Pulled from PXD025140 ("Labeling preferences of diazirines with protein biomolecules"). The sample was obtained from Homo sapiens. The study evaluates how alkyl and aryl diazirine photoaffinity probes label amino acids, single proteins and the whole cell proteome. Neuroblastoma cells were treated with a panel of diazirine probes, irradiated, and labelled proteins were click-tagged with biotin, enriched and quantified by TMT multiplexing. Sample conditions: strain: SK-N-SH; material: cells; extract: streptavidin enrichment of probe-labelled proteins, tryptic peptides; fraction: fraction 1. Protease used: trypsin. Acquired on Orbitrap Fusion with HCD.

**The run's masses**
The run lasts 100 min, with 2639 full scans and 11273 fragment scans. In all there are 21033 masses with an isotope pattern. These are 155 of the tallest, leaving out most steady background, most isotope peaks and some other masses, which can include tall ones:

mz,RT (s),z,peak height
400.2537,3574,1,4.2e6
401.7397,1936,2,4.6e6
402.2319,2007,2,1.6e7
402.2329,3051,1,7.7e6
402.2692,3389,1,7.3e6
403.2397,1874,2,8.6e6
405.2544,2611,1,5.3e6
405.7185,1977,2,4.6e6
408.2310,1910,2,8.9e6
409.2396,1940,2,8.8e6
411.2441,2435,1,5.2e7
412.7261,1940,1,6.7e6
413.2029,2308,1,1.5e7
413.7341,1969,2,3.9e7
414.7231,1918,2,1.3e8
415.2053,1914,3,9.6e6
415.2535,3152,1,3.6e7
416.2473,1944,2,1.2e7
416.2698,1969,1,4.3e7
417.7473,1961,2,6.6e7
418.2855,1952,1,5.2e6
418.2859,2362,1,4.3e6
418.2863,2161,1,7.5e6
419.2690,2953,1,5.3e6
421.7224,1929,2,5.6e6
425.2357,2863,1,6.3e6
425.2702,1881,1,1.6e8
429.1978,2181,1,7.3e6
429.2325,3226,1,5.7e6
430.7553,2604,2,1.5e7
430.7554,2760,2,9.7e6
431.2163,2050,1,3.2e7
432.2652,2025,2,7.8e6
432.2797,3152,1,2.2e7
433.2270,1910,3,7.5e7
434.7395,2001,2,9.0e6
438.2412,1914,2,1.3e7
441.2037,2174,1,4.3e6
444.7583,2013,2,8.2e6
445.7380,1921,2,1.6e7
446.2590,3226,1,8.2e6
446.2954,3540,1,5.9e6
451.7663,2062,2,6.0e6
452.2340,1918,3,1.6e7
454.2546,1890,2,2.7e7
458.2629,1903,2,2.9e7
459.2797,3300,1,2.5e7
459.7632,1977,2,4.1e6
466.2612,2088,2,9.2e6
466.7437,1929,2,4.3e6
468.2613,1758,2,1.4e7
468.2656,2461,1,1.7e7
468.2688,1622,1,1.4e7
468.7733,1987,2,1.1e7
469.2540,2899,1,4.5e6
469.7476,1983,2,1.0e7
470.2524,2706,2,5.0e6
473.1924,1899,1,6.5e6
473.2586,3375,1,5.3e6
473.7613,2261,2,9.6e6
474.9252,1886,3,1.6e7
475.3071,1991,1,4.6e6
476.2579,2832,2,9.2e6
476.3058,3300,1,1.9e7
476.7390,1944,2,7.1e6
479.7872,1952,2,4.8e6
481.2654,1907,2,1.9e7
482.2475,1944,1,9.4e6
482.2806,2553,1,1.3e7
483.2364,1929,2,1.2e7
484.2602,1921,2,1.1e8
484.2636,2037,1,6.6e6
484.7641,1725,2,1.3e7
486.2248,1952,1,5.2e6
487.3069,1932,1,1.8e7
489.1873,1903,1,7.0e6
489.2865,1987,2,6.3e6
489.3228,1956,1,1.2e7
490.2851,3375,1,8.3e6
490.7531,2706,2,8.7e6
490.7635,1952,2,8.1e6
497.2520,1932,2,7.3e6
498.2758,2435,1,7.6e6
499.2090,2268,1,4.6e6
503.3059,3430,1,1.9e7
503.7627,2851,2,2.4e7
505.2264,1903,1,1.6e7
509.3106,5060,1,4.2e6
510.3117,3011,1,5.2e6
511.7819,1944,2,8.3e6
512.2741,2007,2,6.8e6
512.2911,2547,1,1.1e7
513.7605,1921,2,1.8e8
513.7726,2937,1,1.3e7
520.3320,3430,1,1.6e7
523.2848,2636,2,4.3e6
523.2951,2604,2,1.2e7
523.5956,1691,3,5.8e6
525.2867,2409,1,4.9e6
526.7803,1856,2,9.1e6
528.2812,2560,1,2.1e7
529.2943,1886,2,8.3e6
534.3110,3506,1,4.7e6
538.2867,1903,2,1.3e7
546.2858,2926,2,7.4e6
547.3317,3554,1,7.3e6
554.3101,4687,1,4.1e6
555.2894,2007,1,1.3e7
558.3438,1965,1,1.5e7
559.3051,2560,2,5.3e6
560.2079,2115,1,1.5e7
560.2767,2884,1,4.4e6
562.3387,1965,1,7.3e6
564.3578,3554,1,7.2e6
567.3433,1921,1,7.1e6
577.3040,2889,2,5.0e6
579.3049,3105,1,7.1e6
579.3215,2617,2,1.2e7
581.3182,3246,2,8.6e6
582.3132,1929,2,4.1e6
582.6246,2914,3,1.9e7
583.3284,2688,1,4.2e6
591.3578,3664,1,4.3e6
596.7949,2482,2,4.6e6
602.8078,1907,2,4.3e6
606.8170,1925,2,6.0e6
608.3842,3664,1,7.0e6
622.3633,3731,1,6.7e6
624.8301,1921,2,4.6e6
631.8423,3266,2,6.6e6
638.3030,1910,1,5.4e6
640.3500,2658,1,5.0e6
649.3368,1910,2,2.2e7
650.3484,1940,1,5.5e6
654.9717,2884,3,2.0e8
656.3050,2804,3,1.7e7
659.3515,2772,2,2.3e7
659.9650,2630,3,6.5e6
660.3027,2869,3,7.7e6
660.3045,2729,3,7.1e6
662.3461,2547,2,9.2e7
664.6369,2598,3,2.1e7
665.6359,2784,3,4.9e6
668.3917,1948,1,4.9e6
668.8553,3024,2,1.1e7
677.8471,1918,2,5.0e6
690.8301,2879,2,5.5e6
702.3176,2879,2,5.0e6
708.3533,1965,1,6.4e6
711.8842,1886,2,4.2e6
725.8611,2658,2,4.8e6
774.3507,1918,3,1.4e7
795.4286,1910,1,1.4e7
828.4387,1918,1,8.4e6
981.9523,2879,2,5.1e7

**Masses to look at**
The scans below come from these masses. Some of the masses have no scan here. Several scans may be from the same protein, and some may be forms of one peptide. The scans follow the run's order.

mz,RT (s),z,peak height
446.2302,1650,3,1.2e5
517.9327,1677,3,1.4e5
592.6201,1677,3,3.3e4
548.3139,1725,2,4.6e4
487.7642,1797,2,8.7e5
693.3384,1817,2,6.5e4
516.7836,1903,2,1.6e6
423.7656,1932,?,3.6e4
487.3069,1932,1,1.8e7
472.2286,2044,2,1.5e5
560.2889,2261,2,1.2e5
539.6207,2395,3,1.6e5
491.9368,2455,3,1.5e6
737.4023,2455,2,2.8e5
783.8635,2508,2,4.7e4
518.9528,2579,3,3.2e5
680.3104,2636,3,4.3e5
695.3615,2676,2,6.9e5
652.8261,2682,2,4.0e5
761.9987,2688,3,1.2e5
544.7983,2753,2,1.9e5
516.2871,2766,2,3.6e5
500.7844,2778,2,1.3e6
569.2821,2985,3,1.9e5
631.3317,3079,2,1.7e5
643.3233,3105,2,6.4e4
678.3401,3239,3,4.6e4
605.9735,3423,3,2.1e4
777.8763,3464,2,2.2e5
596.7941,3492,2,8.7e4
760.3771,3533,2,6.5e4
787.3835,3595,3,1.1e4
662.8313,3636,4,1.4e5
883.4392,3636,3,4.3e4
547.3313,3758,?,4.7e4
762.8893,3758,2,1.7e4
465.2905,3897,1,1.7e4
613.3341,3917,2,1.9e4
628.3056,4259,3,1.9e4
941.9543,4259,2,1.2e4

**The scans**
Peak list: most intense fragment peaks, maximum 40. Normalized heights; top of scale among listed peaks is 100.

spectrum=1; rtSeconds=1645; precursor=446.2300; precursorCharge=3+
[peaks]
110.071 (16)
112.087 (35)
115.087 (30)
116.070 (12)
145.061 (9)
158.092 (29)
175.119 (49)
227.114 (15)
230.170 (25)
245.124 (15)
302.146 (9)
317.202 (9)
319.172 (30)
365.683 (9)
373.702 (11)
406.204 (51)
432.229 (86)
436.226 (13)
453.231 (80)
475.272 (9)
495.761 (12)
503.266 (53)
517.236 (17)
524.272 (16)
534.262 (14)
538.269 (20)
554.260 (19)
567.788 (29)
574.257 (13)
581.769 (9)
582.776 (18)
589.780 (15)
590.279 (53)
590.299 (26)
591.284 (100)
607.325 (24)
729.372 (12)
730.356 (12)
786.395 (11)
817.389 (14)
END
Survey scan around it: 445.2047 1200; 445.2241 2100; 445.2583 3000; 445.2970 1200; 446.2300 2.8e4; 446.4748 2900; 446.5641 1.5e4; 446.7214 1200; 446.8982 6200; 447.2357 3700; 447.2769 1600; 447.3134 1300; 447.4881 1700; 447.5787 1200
First choice: [+229.1629]-SDASRGQSGSR
Probability correct: 99%
Runners-up: none close
Assignments: 175.119 is y1, 319.172 is y3, 406.204 is y4, 534.262 is y5, 591.284 is y6, 453.231 is y9²⁺, 317.202 is b1, 432.229 is b2, 503.266 is b3, 590.299 is b4, 373.702 is b5²⁺, 538.269 is b9²⁺, 158.092 is y1-NH3, 245.124 is y2-NH3, 302.146 is y3-NH3, 517.236 is y5-NH3, 574.257 is y6-NH3, 730.356 is y7-NH3, 365.683 is y7-NH3²⁺, 817.389 is y8-NH3, 729.372 is b5-NH3, 786.395 is b6-NH3, 475.272 is a3, 145.061 is int(SG), 112.087 is Imm-R-NH3, 230.170 is intact tag

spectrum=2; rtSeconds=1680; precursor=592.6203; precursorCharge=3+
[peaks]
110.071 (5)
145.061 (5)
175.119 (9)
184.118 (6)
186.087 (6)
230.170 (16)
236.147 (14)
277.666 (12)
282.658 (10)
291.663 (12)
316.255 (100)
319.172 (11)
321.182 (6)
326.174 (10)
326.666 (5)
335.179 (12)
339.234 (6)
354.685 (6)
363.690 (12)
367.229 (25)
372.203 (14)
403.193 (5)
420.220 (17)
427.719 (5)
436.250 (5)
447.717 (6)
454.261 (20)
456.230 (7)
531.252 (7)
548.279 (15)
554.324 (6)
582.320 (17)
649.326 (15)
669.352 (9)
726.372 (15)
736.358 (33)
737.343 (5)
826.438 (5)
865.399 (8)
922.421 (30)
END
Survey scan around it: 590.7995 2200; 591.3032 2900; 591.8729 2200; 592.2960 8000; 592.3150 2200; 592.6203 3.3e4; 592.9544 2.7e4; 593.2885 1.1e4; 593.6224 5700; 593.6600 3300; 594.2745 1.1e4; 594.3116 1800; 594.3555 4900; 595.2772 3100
First choice: [+229.1629]-HSQSGQGQ[+0.9840]STQTGSR
Probability correct: 95%
Runners-up: none close
Assignments: 175.119 is y1, 319.172 is y3, 420.220 is y4, 548.279 is y5, 649.326 is y6, 736.358 is y7, 865.399 is y8, 922.421 is y9, 367.229 is b1, 184.118 is b1²⁺, 454.261 is b2, 582.320 is b3, 291.663 is b3²⁺, 669.352 is b4, 335.179 is b4²⁺, 726.372 is b5, 363.690 is b5²⁺, 427.719 is b6²⁺, 456.230 is b7²⁺, 403.193 is y4-NH3, 531.252 is y5-NH3, 436.250 is b2-H2O, 282.658 is b3-H2O²⁺, 326.174 is b4-H2O²⁺, 326.666 is b4-NH3²⁺, 354.685 is b5-H2O²⁺, 447.717 is b7-NH3²⁺, 339.234 is a1, 554.324 is a3, 145.061 is int(SG), 186.087 is int(GQ), 110.071 is Imm-H, 230.170 is intact tag

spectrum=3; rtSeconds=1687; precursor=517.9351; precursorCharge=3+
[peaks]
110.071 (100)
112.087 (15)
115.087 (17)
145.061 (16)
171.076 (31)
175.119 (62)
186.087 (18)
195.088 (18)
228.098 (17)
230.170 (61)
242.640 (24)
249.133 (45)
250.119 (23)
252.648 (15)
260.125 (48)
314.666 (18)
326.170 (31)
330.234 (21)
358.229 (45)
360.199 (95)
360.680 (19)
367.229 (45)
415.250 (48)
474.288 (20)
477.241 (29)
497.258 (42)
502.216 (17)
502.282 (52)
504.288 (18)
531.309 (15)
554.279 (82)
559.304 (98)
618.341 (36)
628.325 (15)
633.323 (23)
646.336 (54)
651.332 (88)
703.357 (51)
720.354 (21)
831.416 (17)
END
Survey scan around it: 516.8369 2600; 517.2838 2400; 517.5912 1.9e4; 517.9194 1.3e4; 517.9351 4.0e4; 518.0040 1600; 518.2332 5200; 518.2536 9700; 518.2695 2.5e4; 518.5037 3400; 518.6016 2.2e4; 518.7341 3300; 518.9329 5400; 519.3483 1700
First choice: [+229.1629]-HHEPSTRAGSSR selected as M+1
Probability correct: 75%
Runners-up: none close
Assignments: 175.119 is y1, 477.241 is y5, 367.229 is b1, 504.288 is b2, 252.648 is b2²⁺, 110.071 is Imm-H, 112.087 is Imm-R-NH3, 230.170 is intact tag

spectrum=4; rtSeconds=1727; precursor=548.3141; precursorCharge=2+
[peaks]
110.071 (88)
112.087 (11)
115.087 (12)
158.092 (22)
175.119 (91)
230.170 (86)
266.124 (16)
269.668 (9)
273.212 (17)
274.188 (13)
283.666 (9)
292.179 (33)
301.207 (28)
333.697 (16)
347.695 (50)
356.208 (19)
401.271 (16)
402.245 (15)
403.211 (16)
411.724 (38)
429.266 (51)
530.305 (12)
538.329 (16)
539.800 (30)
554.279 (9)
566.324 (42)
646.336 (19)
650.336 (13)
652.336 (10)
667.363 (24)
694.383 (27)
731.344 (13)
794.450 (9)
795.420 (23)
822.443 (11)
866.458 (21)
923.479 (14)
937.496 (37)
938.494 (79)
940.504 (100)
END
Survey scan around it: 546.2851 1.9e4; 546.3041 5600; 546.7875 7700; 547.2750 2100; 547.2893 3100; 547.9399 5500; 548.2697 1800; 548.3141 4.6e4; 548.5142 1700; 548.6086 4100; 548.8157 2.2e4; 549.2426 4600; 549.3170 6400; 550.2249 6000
First choice: [+229.1629]-AQHQQVR
Probability correct: 99%
Runners-up: none close
Assignments: 175.119 is y1, 274.188 is y2, 402.245 is y3, 530.305 is y4, 667.363 is y5, 795.420 is y6, 301.207 is b1, 429.266 is b2, 566.324 is b3, 694.383 is b4, 347.695 is b4²⁺, 822.443 is b5, 411.724 is b5²⁺, 158.092 is y1-NH3, 650.336 is y5-NH3, 403.211 is b5-NH3²⁺, 273.212 is a1, 401.271 is a2, 538.329 is a3, 794.450 is a5, 539.800 is prec-NH3²⁺, 266.124 is int(QH), 110.071 is Imm-H, 112.087 is Imm-R-NH3, 230.170 is intact tag

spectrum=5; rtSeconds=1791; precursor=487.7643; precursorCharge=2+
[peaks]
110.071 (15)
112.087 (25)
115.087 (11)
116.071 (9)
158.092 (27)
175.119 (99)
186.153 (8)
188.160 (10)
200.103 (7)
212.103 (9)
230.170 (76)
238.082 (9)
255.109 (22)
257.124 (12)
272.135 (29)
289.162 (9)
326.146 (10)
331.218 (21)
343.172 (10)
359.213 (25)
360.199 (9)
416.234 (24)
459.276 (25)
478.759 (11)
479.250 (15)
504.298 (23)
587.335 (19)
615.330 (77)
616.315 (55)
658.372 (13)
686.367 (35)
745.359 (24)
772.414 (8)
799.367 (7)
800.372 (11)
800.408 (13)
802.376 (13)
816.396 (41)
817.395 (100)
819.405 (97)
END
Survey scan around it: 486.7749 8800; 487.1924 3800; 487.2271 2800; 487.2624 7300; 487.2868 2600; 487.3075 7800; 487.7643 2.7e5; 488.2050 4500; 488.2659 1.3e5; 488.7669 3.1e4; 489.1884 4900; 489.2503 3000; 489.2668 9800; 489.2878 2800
First choice: [+229.1629]-EGAQANR
Probability correct: 99%
Runners-up: none close
Assignments: 175.119 is y1, 289.162 is y2, 360.199 is y3, 616.315 is y6, 359.213 is b1, 416.234 is b2, 615.330 is b4, 686.367 is b5, 800.408 is b6, 158.092 is y1-NH3, 272.135 is y2-NH3, 343.172 is y3-NH3, 331.218 is a1, 459.276 is a3, 587.335 is a4, 658.372 is a5, 772.414 is a6, 478.759 is prec-H2O²⁺, 479.250 is prec-NH3²⁺, 200.103 is int(AQ), 257.124 is int(GAQ), 112.087 is Imm-R-NH3, 230.170 is intact tag

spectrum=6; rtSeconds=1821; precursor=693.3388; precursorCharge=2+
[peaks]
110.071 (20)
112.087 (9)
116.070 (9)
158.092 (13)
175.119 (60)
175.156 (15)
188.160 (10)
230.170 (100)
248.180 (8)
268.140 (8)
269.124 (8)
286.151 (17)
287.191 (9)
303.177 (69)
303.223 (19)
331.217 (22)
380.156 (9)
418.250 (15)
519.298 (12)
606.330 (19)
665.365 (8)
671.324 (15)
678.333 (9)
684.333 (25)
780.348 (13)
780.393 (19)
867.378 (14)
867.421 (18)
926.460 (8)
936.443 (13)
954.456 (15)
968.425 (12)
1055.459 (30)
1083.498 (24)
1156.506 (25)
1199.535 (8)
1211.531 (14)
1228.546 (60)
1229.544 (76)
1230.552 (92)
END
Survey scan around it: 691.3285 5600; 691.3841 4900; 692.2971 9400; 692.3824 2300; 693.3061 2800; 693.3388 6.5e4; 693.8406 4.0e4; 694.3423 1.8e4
First choice: [+229.1629]-TSTSSSSSEQR
Probability correct: 99%
Runners-up: none close
Assignments: 175.119 is y1, 303.177 is y2, 780.348 is y7, 867.378 is y8, 968.425 is y9, 1055.459 is y10, 331.217 is b1, 418.250 is b2, 519.298 is b3, 606.330 is b4, 780.393 is b6, 867.421 is b7, 954.456 is b8, 1083.498 is b9, 158.092 is y1-NH3, 286.151 is y2-NH3, 936.443 is b8-H2O, 303.223 is a1, 926.460 is a8, 684.333 is prec-H2O²⁺, 112.087 is Imm-R-NH3, 230.170 is intact tag

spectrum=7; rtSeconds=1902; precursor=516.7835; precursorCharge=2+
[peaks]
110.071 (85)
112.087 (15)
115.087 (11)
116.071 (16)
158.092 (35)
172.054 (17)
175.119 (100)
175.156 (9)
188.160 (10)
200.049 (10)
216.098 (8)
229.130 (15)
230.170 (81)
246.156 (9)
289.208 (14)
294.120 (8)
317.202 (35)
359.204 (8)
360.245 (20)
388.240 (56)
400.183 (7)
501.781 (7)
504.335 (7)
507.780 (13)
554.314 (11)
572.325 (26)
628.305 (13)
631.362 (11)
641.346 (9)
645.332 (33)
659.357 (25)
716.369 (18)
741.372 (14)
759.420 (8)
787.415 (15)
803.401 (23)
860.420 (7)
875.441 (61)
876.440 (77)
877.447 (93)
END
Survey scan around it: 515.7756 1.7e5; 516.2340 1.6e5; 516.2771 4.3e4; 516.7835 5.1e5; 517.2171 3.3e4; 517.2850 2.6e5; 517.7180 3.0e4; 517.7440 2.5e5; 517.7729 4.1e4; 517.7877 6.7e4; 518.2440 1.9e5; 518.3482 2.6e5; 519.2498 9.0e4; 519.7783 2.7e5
First choice: [+229.1629]-SAPSSQAR
Probability correct: 99%
Runners-up: none close
Assignments: 175.119 is y1, 246.156 is y2, 645.332 is y6, 716.369 is y7, 317.202 is b1, 388.240 is b2, 572.325 is b4, 659.357 is b5, 787.415 is b6, 158.092 is y1-NH3, 229.130 is y2-NH3, 628.305 is y6-NH3, 554.314 is b4-H2O, 641.346 is b5-H2O, 289.208 is a1, 360.245 is a2, 631.362 is a5, 759.420 is a6, 507.780 is prec-H2O²⁺, 216.098 is int(SQ), 400.183 is int(PSSQ), 112.087 is Imm-R-NH3, 230.170 is intact tag

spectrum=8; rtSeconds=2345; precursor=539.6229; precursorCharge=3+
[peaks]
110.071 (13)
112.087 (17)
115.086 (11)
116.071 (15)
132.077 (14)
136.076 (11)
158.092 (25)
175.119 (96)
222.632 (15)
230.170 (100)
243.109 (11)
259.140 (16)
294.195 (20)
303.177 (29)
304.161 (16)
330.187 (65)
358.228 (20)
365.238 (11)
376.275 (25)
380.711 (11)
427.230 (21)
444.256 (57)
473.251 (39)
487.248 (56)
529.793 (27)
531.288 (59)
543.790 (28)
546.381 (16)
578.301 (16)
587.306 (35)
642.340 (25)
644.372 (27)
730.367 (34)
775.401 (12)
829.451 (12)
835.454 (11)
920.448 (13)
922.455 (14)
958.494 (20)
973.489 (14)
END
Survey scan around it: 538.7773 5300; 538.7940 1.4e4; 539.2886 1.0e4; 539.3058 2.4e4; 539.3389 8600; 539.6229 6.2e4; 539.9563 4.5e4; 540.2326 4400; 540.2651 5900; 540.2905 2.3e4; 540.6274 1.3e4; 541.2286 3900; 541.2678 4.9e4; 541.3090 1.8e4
First choice: [+229.1629]-ARSDEGQLSPATR
Probability correct: 99%
Runners-up: none close
Assignments: 175.119 is y1, 444.256 is y4, 222.632 is y4²⁺, 531.288 is y5, 644.372 is y6, 829.451 is y8, 958.494 is y9, 330.187 is b4²⁺, 973.489 is b7, 487.248 is b7²⁺, 543.790 is b8²⁺, 587.306 is b9²⁺, 158.092 is y1-NH3, 259.140 is y2-NH3, 427.230 is y4-NH3, 642.340 is b4-NH3, 578.301 is b9-H2O²⁺, 112.087 is Imm-R-NH3, 230.170 is intact tag

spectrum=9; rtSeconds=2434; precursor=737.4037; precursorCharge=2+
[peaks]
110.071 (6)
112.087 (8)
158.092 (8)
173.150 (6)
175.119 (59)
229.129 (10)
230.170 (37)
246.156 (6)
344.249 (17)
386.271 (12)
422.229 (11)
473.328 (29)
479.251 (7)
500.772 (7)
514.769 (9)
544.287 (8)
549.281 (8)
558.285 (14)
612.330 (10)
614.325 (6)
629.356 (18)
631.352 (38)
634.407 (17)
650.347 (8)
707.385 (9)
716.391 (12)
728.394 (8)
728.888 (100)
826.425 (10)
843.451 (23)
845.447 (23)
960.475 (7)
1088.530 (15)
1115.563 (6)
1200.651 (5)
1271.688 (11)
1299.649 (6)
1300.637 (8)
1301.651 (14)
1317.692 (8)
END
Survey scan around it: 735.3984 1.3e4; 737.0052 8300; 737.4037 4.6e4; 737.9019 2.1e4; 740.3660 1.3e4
First choice: [+229.1629]-RQDVDNASLAR
Probability correct: 99%
Runners-up: none close
Assignments: 175.119 is y1, 246.156 is y2, 631.352 is y6, 845.447 is y8, 960.475 is y9, 1088.530 is y10, 386.271 is b1, 629.356 is b3, 843.451 is b5, 422.229 is b5²⁺, 479.251 is b6²⁺, 514.769 is b7²⁺, 1115.563 is b8, 558.285 is b8²⁺, 650.347 is b10²⁺, 158.092 is y1-NH3, 229.129 is y2-NH3, 614.325 is y6-NH3, 612.330 is b3-NH3, 826.425 is b5-NH3, 549.281 is b8-H2O²⁺, 728.394 is prec-H2O²⁺, 728.888 is prec-NH3²⁺, 112.087 is Imm-R-NH3, 230.170 is intact tag

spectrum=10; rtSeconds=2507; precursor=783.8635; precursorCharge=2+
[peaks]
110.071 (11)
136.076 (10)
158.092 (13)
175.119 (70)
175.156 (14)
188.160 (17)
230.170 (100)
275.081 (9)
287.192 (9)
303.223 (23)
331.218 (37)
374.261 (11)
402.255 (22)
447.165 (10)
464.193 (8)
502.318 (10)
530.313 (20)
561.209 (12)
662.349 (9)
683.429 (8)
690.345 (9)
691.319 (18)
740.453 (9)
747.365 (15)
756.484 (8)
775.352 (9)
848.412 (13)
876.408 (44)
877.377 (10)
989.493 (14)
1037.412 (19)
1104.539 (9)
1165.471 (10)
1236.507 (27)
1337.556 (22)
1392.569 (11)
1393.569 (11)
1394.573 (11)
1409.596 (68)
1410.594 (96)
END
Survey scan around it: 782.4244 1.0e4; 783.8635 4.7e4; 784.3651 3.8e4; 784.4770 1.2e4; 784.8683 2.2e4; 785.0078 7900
First choice: [+229.1629]-TAQC[+57.0215]GEINC[+57.0215]ER
Probability correct: 99%
Runners-up: none close
Assignments: 175.119 is y1, 464.193 is y3, 691.319 is y5, 877.377 is y7, 1037.412 is y8, 1165.471 is y9, 1236.507 is y10, 331.218 is b1, 402.255 is b2, 530.313 is b3, 690.345 is b4, 747.365 is b5, 876.408 is b6, 989.493 is b7, 158.092 is y1-NH3, 447.165 is y3-NH3, 561.209 is y4-NH3, 303.223 is a1, 374.261 is a2, 502.318 is a3, 662.349 is a4, 848.412 is a6, 775.352 is prec-NH3²⁺, 275.081 is int(NC[+57.0215]), 230.170 is intact tag

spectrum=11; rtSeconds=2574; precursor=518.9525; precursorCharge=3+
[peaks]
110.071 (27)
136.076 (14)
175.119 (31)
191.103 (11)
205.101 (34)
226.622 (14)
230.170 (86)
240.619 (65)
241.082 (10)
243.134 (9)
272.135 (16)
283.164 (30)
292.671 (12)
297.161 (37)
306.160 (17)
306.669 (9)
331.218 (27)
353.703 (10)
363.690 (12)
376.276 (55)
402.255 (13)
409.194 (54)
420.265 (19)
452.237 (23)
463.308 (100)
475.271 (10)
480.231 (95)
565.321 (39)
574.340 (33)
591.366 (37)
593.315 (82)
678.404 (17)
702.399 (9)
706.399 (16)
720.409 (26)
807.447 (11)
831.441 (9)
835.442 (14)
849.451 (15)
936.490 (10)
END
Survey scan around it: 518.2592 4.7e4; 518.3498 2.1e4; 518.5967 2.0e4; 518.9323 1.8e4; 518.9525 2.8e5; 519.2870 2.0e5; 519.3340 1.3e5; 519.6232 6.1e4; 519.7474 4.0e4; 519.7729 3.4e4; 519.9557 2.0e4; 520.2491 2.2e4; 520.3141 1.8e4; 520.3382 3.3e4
First choice: RDHALLEEQSK[+229.1629]
Probability correct: 99%
Runners-up: none close
Assignments: 376.276 is y1, 463.308 is y2, 591.366 is y3, 720.409 is y4, 849.451 is y5, 272.135 is b2, 409.194 is b3, 205.101 is b3²⁺, 480.231 is b4, 240.619 is b4²⁺, 593.315 is b5, 297.161 is b5²⁺, 706.399 is b6, 353.703 is b6²⁺, 835.442 is b7, 574.340 is y3-NH3, 702.399 is y4-H2O, 831.441 is y5-H2O, 565.321 is y8-NH3²⁺, 452.237 is a4, 678.404 is a6, 807.447 is a7, 243.134 is int(LE), 110.071 is Imm-H, 230.170 is intact tag

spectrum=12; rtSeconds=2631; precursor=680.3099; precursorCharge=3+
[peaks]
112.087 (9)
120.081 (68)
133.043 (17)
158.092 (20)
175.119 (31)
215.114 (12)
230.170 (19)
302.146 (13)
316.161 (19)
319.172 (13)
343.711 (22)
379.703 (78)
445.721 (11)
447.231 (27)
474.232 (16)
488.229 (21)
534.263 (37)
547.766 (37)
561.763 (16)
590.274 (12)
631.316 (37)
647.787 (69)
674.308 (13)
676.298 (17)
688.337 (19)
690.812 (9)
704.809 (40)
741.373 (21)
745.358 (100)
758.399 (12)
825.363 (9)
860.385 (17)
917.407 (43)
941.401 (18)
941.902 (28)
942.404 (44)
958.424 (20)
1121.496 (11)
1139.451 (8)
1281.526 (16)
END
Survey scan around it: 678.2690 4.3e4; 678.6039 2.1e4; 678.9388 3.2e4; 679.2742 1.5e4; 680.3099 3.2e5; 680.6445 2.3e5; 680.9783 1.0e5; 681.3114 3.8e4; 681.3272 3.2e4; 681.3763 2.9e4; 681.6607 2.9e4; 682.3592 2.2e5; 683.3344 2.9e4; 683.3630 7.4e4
First choice: [+229.1629]-AREGDC[+57.0215]GFGDGGPSGASGR
Probability correct: 99%
Runners-up: none close
Assignments: 175.119 is y1, 319.172 is y3, 447.231 is y5, 534.263 is y6, 631.316 is y7, 316.161 is y7²⁺, 688.337 is y8, 745.358 is y9, 860.385 is y10, 917.407 is y11, 1121.496 is y13, 1281.526 is y14, 758.399 is b5, 379.703 is b5²⁺, 488.229 is b7²⁺, 561.763 is b8²⁺, 590.274 is b9²⁺, 647.787 is b10²⁺, 676.298 is b11²⁺, 704.809 is b12²⁺, 825.363 is b15²⁺, 158.092 is y1-NH3, 215.114 is y2-NH3, 302.146 is y3-NH3, 741.373 is b5-NH3, 958.424 is b7-NH3, 674.308 is prec-H2O³⁺, 112.087 is Imm-R-NH3, 120.081 is Imm-F, 133.043 is Imm-C(cam), 230.170 is intact tag

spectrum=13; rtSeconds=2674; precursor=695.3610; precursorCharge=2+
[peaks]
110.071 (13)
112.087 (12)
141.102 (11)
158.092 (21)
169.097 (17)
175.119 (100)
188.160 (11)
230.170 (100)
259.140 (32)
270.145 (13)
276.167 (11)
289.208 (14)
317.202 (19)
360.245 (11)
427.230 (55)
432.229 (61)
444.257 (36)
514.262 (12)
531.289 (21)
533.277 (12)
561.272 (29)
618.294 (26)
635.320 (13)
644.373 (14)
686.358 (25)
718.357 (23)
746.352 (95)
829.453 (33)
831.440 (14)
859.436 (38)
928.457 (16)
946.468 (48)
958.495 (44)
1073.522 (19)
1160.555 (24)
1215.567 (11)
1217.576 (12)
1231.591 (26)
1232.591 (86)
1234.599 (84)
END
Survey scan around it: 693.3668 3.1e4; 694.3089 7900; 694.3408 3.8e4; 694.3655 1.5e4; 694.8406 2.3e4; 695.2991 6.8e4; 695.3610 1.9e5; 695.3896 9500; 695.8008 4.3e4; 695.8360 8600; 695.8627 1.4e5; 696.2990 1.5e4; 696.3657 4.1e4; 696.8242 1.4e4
Compared with scan 8, this peptide measures about 227.14 Da lighter. The peaks in common include that scan's y1, y4, y5, y6, y8 and y9. Shifted by that mass: that scan's b7 to 746.352 (b5 here).
First choice: [+229.1629]-SDEGQLSPATR
Probability correct: 99%
Runners-up: none close
Assignments: 175.119 is y1, 276.167 is y2, 444.257 is y4, 531.289 is y5, 644.373 is y6, 829.453 is y8, 958.495 is y9, 1073.522 is y10, 317.202 is b1, 432.229 is b2, 561.272 is b3, 618.294 is b4, 746.352 is b5, 859.436 is b6, 946.468 is b7, 158.092 is y1-NH3, 259.140 is y2-NH3, 427.230 is y4-NH3, 514.262 is y5-NH3, 928.457 is b7-H2O, 289.208 is a1, 533.277 is a3, 718.357 is a5, 831.440 is a6, 686.358 is prec-H2O²⁺, 141.102 is int(PA-CO), 169.097 is int(PA), 270.145 is int(PAT), 112.087 is Imm-R-NH3, 230.170 is intact tag

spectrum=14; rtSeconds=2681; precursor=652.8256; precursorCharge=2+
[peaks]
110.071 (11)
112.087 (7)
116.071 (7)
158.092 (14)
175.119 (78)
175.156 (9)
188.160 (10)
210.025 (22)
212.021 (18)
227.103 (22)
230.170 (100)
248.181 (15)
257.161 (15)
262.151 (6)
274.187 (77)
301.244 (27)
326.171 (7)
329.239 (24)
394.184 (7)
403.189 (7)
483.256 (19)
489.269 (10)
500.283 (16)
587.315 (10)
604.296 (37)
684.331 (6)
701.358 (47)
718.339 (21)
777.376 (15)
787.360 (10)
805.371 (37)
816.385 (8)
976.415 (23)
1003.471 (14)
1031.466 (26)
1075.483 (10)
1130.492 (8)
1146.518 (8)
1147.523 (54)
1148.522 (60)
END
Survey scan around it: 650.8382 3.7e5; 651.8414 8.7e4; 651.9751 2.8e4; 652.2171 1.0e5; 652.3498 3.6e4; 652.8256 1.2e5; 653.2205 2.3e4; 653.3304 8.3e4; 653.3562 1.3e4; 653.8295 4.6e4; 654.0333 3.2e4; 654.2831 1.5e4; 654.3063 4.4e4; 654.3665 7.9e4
First choice: [+229.1629]-VC[+57.0215]DNSPEVR
Probability correct: 99%
Runners-up: none close
Assignments: 175.119 is y1, 274.187 is y2, 500.283 is y4, 587.315 is y5, 701.358 is y6, 816.385 is y7, 976.415 is y8, 329.239 is b1, 489.269 is b2, 604.296 is b3, 718.339 is b4, 805.371 is b5, 1031.466 is b7, 158.092 is y1-NH3, 257.161 is y2-NH3, 483.256 is y4-NH3, 684.331 is y6-NH3, 787.360 is b5-H2O, 301.244 is a1, 777.376 is a5, 1003.471 is a7, 227.103 is int(PE), 326.171 is int(PEV), 112.087 is Imm-R-NH3, 230.170 is intact tag

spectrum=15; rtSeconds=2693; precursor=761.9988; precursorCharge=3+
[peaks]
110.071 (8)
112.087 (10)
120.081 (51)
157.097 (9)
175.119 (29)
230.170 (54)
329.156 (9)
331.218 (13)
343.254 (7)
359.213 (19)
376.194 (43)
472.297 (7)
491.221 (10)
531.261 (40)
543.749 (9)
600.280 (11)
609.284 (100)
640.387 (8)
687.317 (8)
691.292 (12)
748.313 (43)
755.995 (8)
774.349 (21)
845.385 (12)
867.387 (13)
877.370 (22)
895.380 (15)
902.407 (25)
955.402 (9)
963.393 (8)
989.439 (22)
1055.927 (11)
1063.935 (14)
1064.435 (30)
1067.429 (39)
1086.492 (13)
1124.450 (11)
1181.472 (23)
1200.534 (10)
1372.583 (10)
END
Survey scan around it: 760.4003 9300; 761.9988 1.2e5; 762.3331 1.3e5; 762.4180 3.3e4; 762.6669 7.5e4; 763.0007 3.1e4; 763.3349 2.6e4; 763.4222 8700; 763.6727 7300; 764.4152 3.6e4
First choice: [+229.1629]-EGDC[+57.0215]GFGDGGPSGASGRDNSR
Probability correct: 99%
Runners-up: none close
Assignments: 175.119 is y1, 376.194 is y3, 491.221 is y4, 609.284 is y13²⁺, 877.370 is y18²⁺, 963.393 is y20²⁺, 359.213 is b1, 531.261 is b3, 691.292 is b4, 748.313 is b5, 895.380 is b6, 1067.429 is b8, 1124.450 is b9, 1181.472 is b10, 687.317 is y6-NH3, 774.349 is y7-NH3, 845.385 is y8-NH3, 902.407 is y9-NH3, 989.439 is y10-NH3, 1086.492 is y11-NH3, 543.749 is y11-NH3²⁺, 1200.534 is y13-NH3, 600.280 is y13-H2O²⁺, 1372.583 is y15-NH3, 331.218 is a1, 867.387 is a6, 755.995 is prec-H2O³⁺, 329.156 is int(GRD), 112.087 is Imm-R-NH3, 120.081 is Imm-F, 230.170 is intact tag

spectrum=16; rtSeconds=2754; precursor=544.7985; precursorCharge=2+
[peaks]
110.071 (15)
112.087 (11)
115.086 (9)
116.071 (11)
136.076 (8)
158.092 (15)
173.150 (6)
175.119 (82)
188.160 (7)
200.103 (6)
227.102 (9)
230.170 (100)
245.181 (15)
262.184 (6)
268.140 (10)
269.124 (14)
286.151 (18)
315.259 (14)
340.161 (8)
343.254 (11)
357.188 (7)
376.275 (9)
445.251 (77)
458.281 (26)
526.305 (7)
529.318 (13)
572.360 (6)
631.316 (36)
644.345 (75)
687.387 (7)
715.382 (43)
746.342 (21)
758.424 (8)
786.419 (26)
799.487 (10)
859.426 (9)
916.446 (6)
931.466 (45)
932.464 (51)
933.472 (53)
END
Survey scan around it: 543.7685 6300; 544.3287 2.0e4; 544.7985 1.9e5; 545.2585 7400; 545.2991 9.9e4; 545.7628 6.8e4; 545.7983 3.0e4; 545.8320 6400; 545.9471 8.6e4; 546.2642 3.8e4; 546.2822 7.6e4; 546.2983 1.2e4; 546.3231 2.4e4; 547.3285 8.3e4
First choice: [+229.1629]-LDADAAQR
Probability correct: 99%
Runners-up: none close
Assignments: 175.119 is y1, 445.251 is y4, 631.316 is y6, 746.342 is y7, 343.254 is b1, 458.281 is b2, 529.318 is b3, 644.345 is b4, 715.382 is b5, 786.419 is b6, 158.092 is y1-NH3, 286.151 is y2-NH3, 357.188 is y3-NH3, 315.259 is a1, 687.387 is a5, 758.424 is a6, 200.103 is int(AQ), 112.087 is Imm-R-NH3, 230.170 is intact tag

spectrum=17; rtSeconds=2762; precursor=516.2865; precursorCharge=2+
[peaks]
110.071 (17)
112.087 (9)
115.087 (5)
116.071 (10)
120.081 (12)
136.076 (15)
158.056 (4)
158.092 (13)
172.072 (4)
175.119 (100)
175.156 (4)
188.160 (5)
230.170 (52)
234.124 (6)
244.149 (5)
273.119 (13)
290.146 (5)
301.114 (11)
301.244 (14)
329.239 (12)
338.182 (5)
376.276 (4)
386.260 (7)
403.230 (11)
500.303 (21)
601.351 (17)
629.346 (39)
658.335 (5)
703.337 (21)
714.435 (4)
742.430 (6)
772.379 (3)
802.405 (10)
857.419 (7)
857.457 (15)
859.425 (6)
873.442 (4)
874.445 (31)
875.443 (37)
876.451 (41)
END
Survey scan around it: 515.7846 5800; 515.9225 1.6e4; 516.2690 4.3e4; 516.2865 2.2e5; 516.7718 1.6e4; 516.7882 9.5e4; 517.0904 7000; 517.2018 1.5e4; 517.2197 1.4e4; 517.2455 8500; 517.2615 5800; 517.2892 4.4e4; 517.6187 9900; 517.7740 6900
First choice: [+229.1629]-VGNEIDR
Probability correct: 99%
Runners-up: none close
Assignments: 175.119 is y1, 290.146 is y2, 403.230 is y3, 703.337 is y6, 329.239 is b1, 386.260 is b2, 500.303 is b3, 629.346 is b4, 742.430 is b5, 857.457 is b6, 158.092 is y1-NH3, 273.119 is y2-NH3, 301.244 is a1, 601.351 is a4, 714.435 is a5, 172.072 is int(GN), 301.114 is int(GNE), 112.087 is Imm-R-NH3, 230.170 is intact tag

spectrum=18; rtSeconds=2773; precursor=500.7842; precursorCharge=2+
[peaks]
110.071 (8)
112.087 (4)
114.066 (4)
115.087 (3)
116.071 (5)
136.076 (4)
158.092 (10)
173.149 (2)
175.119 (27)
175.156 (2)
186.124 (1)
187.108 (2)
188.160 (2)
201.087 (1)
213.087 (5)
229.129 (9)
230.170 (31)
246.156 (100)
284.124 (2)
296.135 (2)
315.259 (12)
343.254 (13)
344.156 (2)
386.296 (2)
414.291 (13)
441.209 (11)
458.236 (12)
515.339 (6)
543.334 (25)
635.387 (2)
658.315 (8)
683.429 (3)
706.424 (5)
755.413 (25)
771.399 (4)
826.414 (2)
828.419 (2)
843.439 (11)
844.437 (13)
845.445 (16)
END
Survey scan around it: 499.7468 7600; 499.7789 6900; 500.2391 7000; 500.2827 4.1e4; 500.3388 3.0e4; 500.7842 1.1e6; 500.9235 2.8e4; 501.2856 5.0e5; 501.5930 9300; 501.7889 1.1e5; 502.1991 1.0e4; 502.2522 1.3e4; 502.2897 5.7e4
First choice: [+229.1629]-IAEPDAR
Probability correct: 98%
Runners-up: none close
Assignments: 175.119 is y1, 246.156 is y2, 458.236 is y4, 658.315 is y6, 343.254 is b1, 414.291 is b2, 543.334 is b3, 755.413 is b5, 158.092 is y1-NH3, 229.129 is y2-NH3, 344.156 is y3-NH3, 441.209 is y4-NH3, 315.259 is a1, 386.296 is a2, 515.339 is a3, 201.087 is int(AE), 213.087 is int(PD), 284.124 is int(PDA), 112.087 is Imm-R-NH3, 230.170 is intact tag

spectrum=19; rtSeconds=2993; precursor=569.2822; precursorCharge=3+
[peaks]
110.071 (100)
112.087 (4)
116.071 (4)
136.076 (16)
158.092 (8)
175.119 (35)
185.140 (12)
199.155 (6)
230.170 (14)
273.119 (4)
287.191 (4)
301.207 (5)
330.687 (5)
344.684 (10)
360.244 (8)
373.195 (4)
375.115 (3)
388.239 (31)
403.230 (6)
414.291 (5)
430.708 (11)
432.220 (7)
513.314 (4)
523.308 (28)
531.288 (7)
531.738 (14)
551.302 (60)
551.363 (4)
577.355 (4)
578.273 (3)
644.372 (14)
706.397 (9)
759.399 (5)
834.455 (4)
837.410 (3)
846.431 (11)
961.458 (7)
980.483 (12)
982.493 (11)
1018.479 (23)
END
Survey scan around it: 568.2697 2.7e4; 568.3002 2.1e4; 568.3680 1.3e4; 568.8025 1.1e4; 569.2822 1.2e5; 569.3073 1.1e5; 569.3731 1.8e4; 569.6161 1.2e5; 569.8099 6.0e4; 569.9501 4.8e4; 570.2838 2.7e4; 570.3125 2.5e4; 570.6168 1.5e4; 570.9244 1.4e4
First choice: [+229.1629]-GTYHGDSDLQLDR
Probability correct: 99%
Runners-up: none close
Assignments: 175.119 is y1, 403.230 is y3, 531.288 is y4, 644.372 is y5, 759.399 is y6, 846.431 is y7, 961.458 is y8, 1018.479 is y9, 578.273 is y10²⁺, 287.191 is b1, 388.239 is b2, 551.302 is b3, 344.684 is b4²⁺, 373.195 is b5²⁺, 430.708 is b6²⁺, 531.738 is b8²⁺, 158.092 is y1-NH3, 273.119 is y2-NH3, 360.244 is a2, 523.308 is a3, 375.115 is int(GDSD), 110.071 is Imm-H, 112.087 is Imm-R-NH3, 136.076 is Imm-Y, 230.170 is intact tag

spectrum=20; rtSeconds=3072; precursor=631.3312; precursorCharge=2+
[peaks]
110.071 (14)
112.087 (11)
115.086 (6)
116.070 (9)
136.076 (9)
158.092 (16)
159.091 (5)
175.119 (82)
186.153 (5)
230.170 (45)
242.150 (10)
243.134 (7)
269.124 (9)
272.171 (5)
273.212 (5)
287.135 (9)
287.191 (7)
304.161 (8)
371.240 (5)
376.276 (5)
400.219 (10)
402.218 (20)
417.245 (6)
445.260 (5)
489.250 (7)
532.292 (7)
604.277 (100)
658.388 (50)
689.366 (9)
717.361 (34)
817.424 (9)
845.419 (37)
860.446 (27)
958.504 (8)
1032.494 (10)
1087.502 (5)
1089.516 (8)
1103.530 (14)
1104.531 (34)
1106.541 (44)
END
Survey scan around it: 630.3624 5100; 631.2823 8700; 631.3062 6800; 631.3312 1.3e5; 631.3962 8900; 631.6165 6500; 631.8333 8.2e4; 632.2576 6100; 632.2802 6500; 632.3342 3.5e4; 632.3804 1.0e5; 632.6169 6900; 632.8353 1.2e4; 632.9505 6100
First choice: [+229.1629]-GDSDLQLER
Probability correct: 99%
Runners-up: none close
Assignments: 175.119 is y1, 304.161 is y2, 417.245 is y3, 658.388 is y5, 860.446 is y7, 287.191 is b1, 402.218 is b2, 489.250 is b3, 604.277 is b4, 717.361 is b5, 845.419 is b6, 958.504 is b7, 158.092 is y1-NH3, 287.135 is y2-NH3, 400.219 is y3-NH3, 689.366 is a5, 817.424 is a6, 242.150 is int(LQ), 243.134 is int(LE), 112.087 is Imm-R-NH3, 230.170 is intact tag

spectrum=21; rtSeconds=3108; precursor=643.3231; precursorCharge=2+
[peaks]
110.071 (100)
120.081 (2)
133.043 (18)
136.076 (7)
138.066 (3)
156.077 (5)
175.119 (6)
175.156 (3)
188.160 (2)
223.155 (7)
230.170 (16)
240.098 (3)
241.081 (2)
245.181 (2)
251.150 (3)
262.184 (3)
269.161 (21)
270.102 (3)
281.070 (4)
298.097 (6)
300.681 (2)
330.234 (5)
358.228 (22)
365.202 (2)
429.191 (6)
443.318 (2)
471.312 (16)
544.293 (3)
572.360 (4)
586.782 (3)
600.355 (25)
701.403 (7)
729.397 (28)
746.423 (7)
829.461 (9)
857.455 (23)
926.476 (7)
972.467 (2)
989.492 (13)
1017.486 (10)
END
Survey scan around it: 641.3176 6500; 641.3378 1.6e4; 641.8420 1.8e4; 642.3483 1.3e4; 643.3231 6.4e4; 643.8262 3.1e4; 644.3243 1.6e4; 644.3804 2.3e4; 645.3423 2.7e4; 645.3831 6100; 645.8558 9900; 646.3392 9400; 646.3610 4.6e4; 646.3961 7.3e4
First choice: [+229.1629]-QLEEQC[+57.0215]HI
Probability correct: 99%
Runners-up: none close
Assignments: 269.161 is y2, 429.191 is y3, 358.228 is b1, 471.312 is b2, 600.355 is b3, 729.397 is b4, 857.455 is b5, 1017.486 is b6, 251.150 is y2-H2O, 330.234 is a1, 443.318 is a2, 572.360 is a3, 701.403 is a4, 829.461 is a5, 989.492 is a6, 270.102 is int(C[+57.0215]H-CO), 298.097 is int(C[+57.0215]H), 110.071 is Imm-H, 133.043 is Imm-C(cam), 230.170 is intact tag

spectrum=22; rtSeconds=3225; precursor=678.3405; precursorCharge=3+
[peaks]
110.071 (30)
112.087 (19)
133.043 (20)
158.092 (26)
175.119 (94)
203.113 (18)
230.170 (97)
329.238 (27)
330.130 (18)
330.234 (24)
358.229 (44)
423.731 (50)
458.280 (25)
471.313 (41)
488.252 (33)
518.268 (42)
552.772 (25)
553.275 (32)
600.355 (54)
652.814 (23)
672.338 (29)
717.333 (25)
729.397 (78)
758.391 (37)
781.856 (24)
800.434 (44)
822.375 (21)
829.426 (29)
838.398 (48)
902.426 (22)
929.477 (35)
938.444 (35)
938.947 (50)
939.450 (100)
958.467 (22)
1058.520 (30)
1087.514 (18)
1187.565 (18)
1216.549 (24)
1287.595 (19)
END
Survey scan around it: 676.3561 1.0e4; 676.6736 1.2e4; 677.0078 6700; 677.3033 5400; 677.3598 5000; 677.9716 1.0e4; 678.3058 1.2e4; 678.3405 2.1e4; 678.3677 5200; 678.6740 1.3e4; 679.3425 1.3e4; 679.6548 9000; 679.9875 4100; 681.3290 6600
First choice: [+229.1629]-QLEEAEEEATRANASR
Probability correct: 99%
Runners-up: none close
Assignments: 175.119 is y1, 518.268 is y5, 423.731 is y8²⁺, 488.252 is y9²⁺, 552.772 is y10²⁺, 652.814 is y12²⁺, 717.333 is y13²⁺, 781.856 is y14²⁺, 838.398 is y15²⁺, 358.229 is b1, 471.313 is b2, 600.355 is b3, 729.397 is b4, 800.434 is b5, 929.477 is b6, 1058.520 is b7, 1187.565 is b8, 158.092 is y1-NH3, 829.426 is y8-NH3, 958.467 is y9-NH3, 1087.514 is y10-NH3, 1216.549 is y11-NH3, 1287.595 is y12-NH3, 330.234 is a1, 672.338 is prec-H2O³⁺, 330.130 is int(EEA), 112.087 is Imm-R-NH3, 230.170 is intact tag, 553.275 is y10²⁺+i

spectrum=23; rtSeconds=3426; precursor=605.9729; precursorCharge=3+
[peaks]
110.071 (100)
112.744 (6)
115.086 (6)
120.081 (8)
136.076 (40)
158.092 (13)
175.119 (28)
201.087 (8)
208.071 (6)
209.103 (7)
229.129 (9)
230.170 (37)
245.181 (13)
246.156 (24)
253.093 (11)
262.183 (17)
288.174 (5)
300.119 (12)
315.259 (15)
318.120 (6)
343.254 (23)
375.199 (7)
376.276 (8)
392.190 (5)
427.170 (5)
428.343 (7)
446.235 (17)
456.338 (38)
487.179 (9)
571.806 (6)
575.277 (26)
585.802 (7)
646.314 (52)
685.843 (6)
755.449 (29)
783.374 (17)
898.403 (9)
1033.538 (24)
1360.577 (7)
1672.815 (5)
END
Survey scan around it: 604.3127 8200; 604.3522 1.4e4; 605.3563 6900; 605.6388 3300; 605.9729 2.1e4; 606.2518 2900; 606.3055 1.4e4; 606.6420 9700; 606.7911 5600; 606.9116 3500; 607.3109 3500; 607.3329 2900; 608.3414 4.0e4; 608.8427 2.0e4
First choice: [+229.1629]-ILPSDYDHAEAEAR
Probability correct: 99%
Runners-up: none close
Assignments: 175.119 is y1, 246.156 is y2, 375.199 is y3, 446.235 is y4, 575.277 is y5, 646.314 is y6, 783.374 is y7, 392.190 is y7²⁺, 898.403 is y8, 1360.577 is y12, 343.254 is b1, 456.338 is b2, 755.449 is b5, 1033.538 is b7, 585.802 is b8²⁺, 685.843 is b10²⁺, 158.092 is y1-NH3, 229.129 is y2-NH3, 315.259 is a1, 428.343 is a2, 201.087 is int(AE), 209.103 is int(HA), 253.093 is int(DH), 300.119 is int(PSD), 110.071 is Imm-H, 136.076 is Imm-Y, 230.170 is intact tag

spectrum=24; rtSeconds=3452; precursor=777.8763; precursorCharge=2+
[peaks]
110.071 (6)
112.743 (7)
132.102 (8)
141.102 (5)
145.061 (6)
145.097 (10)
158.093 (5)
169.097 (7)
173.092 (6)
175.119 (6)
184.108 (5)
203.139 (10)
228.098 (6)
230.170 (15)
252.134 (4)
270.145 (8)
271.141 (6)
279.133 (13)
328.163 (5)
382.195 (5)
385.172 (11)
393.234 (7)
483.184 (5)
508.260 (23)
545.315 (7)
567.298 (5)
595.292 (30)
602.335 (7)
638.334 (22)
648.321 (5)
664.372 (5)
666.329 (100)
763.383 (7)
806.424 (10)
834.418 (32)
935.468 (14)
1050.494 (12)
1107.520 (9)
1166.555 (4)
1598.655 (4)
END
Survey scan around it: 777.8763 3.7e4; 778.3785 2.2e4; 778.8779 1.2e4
First choice: [+229.1629]-YDSAPATDGSGTAL
Probability correct: 99%
Runners-up: none close
Assignments: 132.102 is y1, 203.139 is y2, 393.234 is b1, 508.260 is b2, 595.292 is b3, 666.329 is b4, 763.383 is b5, 834.418 is b6, 935.468 is b7, 1050.494 is b8, 1107.520 is b9, 648.321 is b4-H2O, 567.298 is a3, 638.334 is a4, 806.424 is a6, 141.102 is int(AP-CO), 145.061 is int(GS), 145.097 is int(AT-CO), 169.097 is int(AP), 173.092 is int(AT), 252.134 is int(PAT-H2O), 270.145 is int(PAT), 385.172 is int(PATD), 230.170 is intact tag

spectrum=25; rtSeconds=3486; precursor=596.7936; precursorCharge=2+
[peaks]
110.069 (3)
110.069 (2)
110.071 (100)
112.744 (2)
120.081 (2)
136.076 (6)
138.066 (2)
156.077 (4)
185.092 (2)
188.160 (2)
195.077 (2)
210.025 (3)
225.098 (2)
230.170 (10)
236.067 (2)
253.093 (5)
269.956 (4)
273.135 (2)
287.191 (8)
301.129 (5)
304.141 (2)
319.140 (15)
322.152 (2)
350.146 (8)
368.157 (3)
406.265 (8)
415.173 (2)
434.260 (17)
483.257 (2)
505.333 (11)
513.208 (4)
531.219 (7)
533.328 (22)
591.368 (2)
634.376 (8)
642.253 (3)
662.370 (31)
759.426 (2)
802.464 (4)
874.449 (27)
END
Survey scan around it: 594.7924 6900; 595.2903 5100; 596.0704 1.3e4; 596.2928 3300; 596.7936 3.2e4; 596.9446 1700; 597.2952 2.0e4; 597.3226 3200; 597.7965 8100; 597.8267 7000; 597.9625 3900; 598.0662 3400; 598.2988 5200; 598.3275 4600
First choice: [+229.1629]-GFVEPDHY
Probability correct: 99%
Runners-up: none close
Assignments: 319.140 is y2, 531.219 is y4, 287.191 is b1, 434.260 is b2, 533.328 is b3, 662.370 is b4, 759.426 is b5, 874.449 is b6, 301.129 is y2-H2O, 513.208 is y4-H2O, 642.253 is y5-H2O, 406.265 is a2, 505.333 is a3, 634.376 is a4, 225.098 is int(DH-CO), 253.093 is int(DH), 350.146 is int(PDH), 110.071 is Imm-H, 120.081 is Imm-F, 136.076 is Imm-Y, 230.170 is intact tag

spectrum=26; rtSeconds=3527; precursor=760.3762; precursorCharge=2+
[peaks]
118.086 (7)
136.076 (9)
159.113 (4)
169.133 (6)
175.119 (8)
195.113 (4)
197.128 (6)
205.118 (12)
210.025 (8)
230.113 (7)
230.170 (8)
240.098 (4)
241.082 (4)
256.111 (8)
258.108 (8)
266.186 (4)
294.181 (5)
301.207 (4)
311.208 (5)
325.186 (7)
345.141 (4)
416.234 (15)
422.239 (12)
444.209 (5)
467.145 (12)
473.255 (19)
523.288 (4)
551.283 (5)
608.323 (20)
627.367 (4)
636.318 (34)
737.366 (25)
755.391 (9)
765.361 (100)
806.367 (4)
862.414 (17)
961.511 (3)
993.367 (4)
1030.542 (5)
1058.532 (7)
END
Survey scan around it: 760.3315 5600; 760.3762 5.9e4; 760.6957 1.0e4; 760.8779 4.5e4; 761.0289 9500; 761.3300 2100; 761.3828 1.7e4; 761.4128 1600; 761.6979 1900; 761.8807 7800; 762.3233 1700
First choice: [+229.1629]-ADGYEPPVQESV
Probability correct: 99%
Runners-up: none close
Assignments: 118.086 is y1, 205.118 is y2, 755.391 is y7, 301.207 is b1, 416.234 is b2, 473.255 is b3, 636.318 is b4, 765.361 is b5, 862.414 is b6, 1058.532 is b8, 444.209 is y4-H2O, 608.323 is a4, 737.366 is a5, 1030.542 is a8, 169.133 is int(PV-CO), 195.113 is int(PP), 197.128 is int(PV), 230.113 is int(QE-CO), 240.098 is int(QE-H2O), 258.108 is int(QE), 294.181 is int(PPV), 325.186 is int(PVQ), 345.141 is int(QES), 422.239 is int(PPVQ), 551.283 is int(PPVQE), 136.076 is Imm-Y, 230.170 is intact tag

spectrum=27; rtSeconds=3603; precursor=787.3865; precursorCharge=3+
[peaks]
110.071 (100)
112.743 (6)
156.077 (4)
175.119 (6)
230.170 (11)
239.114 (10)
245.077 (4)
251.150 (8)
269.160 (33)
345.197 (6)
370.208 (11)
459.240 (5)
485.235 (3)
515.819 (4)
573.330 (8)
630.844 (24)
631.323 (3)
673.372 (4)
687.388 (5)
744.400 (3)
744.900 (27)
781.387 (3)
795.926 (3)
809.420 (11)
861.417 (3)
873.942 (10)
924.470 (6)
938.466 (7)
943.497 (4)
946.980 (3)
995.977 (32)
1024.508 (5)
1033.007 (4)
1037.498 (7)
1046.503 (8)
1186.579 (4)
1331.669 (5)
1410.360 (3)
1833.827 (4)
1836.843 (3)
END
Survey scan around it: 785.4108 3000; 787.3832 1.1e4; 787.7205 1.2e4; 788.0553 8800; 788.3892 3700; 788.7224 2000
First choice: [+229.1629]-DNLTK[+229.1629]DDLDEEEDTHL
Probability correct: 99%
Runners-up: none close
Assignments: 269.160 is y2, 370.208 is y3, 485.235 is y4, 345.197 is b1, 459.240 is b2, 673.372 is b4, 515.819 is b5²⁺, 573.330 is b6²⁺, 630.844 is b7²⁺, 687.388 is b8²⁺, 744.900 is b9²⁺, 809.420 is b10²⁺, 873.942 is b11²⁺, 938.466 is b12²⁺, 995.977 is b13²⁺, 1046.503 is b14²⁺, 251.150 is y2-H2O, 1037.498 is b14-H2O²⁺, 781.387 is prec-H2O³⁺, 239.114 is int(TH), 245.077 is int(DE), 110.071 is Imm-H, 230.170 is intact tag

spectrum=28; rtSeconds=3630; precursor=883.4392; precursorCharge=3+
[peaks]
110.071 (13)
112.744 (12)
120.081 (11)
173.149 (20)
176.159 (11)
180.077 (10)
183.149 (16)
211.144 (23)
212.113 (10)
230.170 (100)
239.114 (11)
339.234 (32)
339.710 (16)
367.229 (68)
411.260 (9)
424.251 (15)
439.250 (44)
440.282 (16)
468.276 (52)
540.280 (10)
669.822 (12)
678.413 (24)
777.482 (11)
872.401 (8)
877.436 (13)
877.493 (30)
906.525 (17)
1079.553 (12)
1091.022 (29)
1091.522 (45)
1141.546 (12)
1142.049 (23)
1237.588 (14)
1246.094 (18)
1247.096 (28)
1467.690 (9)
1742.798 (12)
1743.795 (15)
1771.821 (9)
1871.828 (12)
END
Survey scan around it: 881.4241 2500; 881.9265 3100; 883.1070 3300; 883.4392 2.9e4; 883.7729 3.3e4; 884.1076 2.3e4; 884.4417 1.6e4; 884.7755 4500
First choice: [+229.1629]-HTPLVEFEEEESDK[+229.1629]RESE
Probability correct: 90%
Runners-up: none close
Assignments: 877.493 is y5, 439.250 is y5²⁺, 1079.553 is y7, 540.280 is y7²⁺, 1742.798 is y12, 1871.828 is y13, 1091.022 is y16²⁺, 1141.546 is y17²⁺, 367.229 is b1, 468.276 is b2, 678.413 is b4, 339.710 is b4²⁺, 777.482 is b5, 906.525 is b6, 1771.821 is b13, 339.234 is a1, 440.282 is a2, 877.436 is prec-H2O³⁺, 183.149 is int(PL-CO), 211.144 is int(PL), 411.260 is int(TPLV), 110.071 is Imm-H, 120.081 is Imm-F, 230.170 is intact tag, 1091.522 is y16²⁺+i, 1142.049 is y17²⁺+i, 1743.795 is y12+i

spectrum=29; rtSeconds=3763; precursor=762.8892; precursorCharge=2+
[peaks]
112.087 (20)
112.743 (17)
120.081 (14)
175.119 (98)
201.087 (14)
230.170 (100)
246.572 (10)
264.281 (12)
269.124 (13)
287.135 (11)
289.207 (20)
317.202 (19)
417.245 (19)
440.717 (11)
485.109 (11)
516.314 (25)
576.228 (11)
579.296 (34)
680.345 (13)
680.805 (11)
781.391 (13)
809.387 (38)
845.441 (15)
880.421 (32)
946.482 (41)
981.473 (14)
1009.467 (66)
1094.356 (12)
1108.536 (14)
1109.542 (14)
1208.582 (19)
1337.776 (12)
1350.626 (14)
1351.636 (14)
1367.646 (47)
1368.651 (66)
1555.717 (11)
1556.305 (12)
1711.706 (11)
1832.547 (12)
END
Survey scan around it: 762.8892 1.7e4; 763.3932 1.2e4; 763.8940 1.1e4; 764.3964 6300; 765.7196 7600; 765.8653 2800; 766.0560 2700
First choice: [+229.1629]-SFDTEAEVLER
Probability correct: 99%
Runners-up: none close
Assignments: 175.119 is y1, 417.245 is y3, 516.314 is y4, 845.441 is y7, 946.482 is y8, 1208.582 is y10, 317.202 is b1, 579.296 is b3, 680.345 is b4, 809.387 is b5, 880.421 is b6, 1009.467 is b7, 1108.536 is b8, 287.135 is y2-NH3, 289.207 is a1, 781.391 is a5, 981.473 is a7, 201.087 is int(EA), 112.087 is Imm-R-NH3, 120.081 is Imm-F, 230.170 is intact tag, 1109.542 is b8+i

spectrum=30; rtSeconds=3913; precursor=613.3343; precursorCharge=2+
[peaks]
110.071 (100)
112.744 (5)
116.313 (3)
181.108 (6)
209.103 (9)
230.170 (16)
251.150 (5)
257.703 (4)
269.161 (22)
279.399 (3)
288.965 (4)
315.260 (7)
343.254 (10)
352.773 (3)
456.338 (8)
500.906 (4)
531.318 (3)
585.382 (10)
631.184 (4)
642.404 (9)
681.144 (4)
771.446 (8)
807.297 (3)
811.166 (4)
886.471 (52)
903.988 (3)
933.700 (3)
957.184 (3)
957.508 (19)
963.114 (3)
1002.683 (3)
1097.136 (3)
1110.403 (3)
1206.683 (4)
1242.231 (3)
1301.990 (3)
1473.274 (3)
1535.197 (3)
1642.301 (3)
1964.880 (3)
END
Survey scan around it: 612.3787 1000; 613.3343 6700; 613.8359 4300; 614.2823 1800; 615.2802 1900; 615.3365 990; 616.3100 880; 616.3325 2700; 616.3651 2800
First choice: [+229.1629]-LLEGEDAHL
Probability correct: 99%
Runners-up: none close
Assignments: 269.161 is y2, 343.254 is b1, 456.338 is b2, 585.382 is b3, 642.404 is b4, 771.446 is b5, 886.471 is b6, 957.508 is b7, 251.150 is y2-H2O, 315.260 is a1, 181.108 is int(AH-CO), 209.103 is int(AH), 110.071 is Imm-H, 230.170 is intact tag

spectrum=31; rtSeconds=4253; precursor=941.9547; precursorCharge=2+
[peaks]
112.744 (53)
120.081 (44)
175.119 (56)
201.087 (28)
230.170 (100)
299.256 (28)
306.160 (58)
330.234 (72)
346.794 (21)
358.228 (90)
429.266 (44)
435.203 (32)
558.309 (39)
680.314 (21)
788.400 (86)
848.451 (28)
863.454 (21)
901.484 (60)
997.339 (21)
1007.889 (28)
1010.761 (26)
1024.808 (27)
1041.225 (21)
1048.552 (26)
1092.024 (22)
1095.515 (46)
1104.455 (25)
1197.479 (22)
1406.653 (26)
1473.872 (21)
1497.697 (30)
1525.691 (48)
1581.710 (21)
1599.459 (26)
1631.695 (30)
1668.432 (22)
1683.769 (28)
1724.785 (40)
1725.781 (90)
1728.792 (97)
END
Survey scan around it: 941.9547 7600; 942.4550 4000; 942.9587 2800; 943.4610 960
First choice: [+229.1629]-QAETELFAEAEEMR
Probability correct: 99%
Runners-up: none close
Assignments: 175.119 is y1, 306.160 is y2, 435.203 is y3, 1095.515 is y9, 1525.691 is y13, 358.228 is b1, 429.266 is b2, 558.309 is b3, 788.400 is b5, 901.484 is b6, 1048.552 is b7, 330.234 is a1, 201.087 is int(AE), 120.081 is Imm-F, 230.170 is intact tag

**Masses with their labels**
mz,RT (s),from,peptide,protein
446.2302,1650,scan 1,[+229.1629]-SDASRGQSGSR,"FLG, a contaminant"
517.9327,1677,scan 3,[+229.1629]-HHEPSTRAGSSR selected as M+1 (uncertain),"FLG, a contaminant, if the peptide is right"
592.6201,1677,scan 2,[+229.1629]-HSQSGQGQ[+0.9840]STQTGSR,"FLG2, a contaminant"
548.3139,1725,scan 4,[+229.1629]-AQHQQVR,RPS3A
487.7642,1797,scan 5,[+229.1629]-EGAQANR,MCCC1
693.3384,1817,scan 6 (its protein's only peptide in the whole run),[+229.1629]-TSTSSSSSEQR,SPRY2 (rests on one peptide)
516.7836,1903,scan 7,[+229.1629]-SAPSSQAR,NPC1
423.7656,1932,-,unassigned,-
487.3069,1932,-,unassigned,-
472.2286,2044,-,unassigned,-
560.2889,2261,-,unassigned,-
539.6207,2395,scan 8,[+229.1629]-ARSDEGQLSPATR,PLEC
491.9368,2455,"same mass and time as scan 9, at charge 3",[+229.1629]-RQDVDNASLAR,VIM
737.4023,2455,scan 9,[+229.1629]-RQDVDNASLAR,VIM
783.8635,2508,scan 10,[+229.1629]-TAQC[+57.0215]GEINC[+57.0215]ER,CRIM1
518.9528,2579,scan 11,RDHALLEEQSK[+229.1629],ACTN4
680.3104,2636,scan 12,[+229.1629]-AREGDC[+57.0215]GFGDGGPSGASGR,CPD
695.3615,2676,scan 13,[+229.1629]-SDEGQLSPATR,PLEC
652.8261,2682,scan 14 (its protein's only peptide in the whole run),[+229.1629]-VC[+57.0215]DNSPEVR,IPO5 (rests on one peptide)
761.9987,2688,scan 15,[+229.1629]-EGDC[+57.0215]GFGDGGPSGASGRDNSR,CPD
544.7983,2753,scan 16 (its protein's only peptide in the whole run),[+229.1629]-LDADAAQR,TSPAN10 (rests on one peptide)
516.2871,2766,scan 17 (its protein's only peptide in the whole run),[+229.1629]-VGNEIDR,ST6GALNAC3 (rests on one peptide)
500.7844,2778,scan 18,[+229.1629]-IAEPDAR,CRIM1
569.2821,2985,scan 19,[+229.1629]-GTYHGDSDLQLDR,TUBB
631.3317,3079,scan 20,[+229.1629]-GDSDLQLER,TUBB4B (or a close relative)
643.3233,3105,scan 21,[+229.1629]-QLEEQC[+57.0215]HI,"LGB of Bos taurus, a contaminant"
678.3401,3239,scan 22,[+229.1629]-QLEEAEEEATRANASR,MYH10
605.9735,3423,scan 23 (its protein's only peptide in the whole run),[+229.1629]-ILPSDYDHAEAEAR,CALU (rests on one peptide)
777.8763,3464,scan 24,[+229.1629]-YDSAPATDGSGTAL,"Streptavidin (P22629) of Streptomyces avidinii, a contaminant"
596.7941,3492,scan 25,[+229.1629]-GFVEPDHY,TFRC
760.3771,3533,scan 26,[+229.1629]-ADGYEPPVQESV,RPS3A
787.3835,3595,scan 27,[+229.1629]-DNLTK[+229.1629]DDLDEEEDTHL,PODXL
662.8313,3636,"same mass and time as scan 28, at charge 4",[+229.1629]-HTPLVEFEEEESDK[+229.1629]RESE,MCCC1
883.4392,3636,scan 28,[+229.1629]-HTPLVEFEEEESDK[+229.1629]RESE,MCCC1
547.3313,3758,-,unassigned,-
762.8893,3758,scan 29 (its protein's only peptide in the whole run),[+229.1629]-SFDTEAEVLER,ALDH9A1 (rests on one peptide)
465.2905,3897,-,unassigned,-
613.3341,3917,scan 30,[+229.1629]-LLEGEDAHL,"KRT14 (or a close relative), a contaminant"
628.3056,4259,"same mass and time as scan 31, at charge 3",[+229.1629]-QAETELFAEAEEMR,MYH10
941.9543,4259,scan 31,[+229.1629]-QAETELFAEAEEMR,MYH10

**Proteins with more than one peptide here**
- Scans 4 and 26: 2 peptides of Small ribosomal subunit protein eS1 (RPS3A, P61247). These scans cover residues 156-162 and 253-264 of its 264 residues.
- Scans 5 and 28: 2 peptides of Methylcrotonoyl-CoA carboxylase subunit alpha, mitochondrial (MCCC1, Q96RQ3). These scans cover residues 701-725 of its 725 residues.
- Scans 8 and 13: 2 peptides of Plectin (PLEC, Q15149). These scans cover residues 712-724 of its 4684 residues.
- Scans 10 and 18: 2 peptides of Cysteine-rich motor neuron 1 protein (CRIM1, Q9NZV1). These scans cover residues 368-378 and 1008-1014 of its 1036 residues.
- Scans 12 and 15: 2 peptides of Carboxypeptidase D (CPD, O75976). These scans cover residues 190-212 of its 1380 residues.
- Scans 22 and 31: 2 peptides of Myosin-10 (MYH10, P35580). These scans cover residues 897-910 and 1885-1900 of its 1976 residues.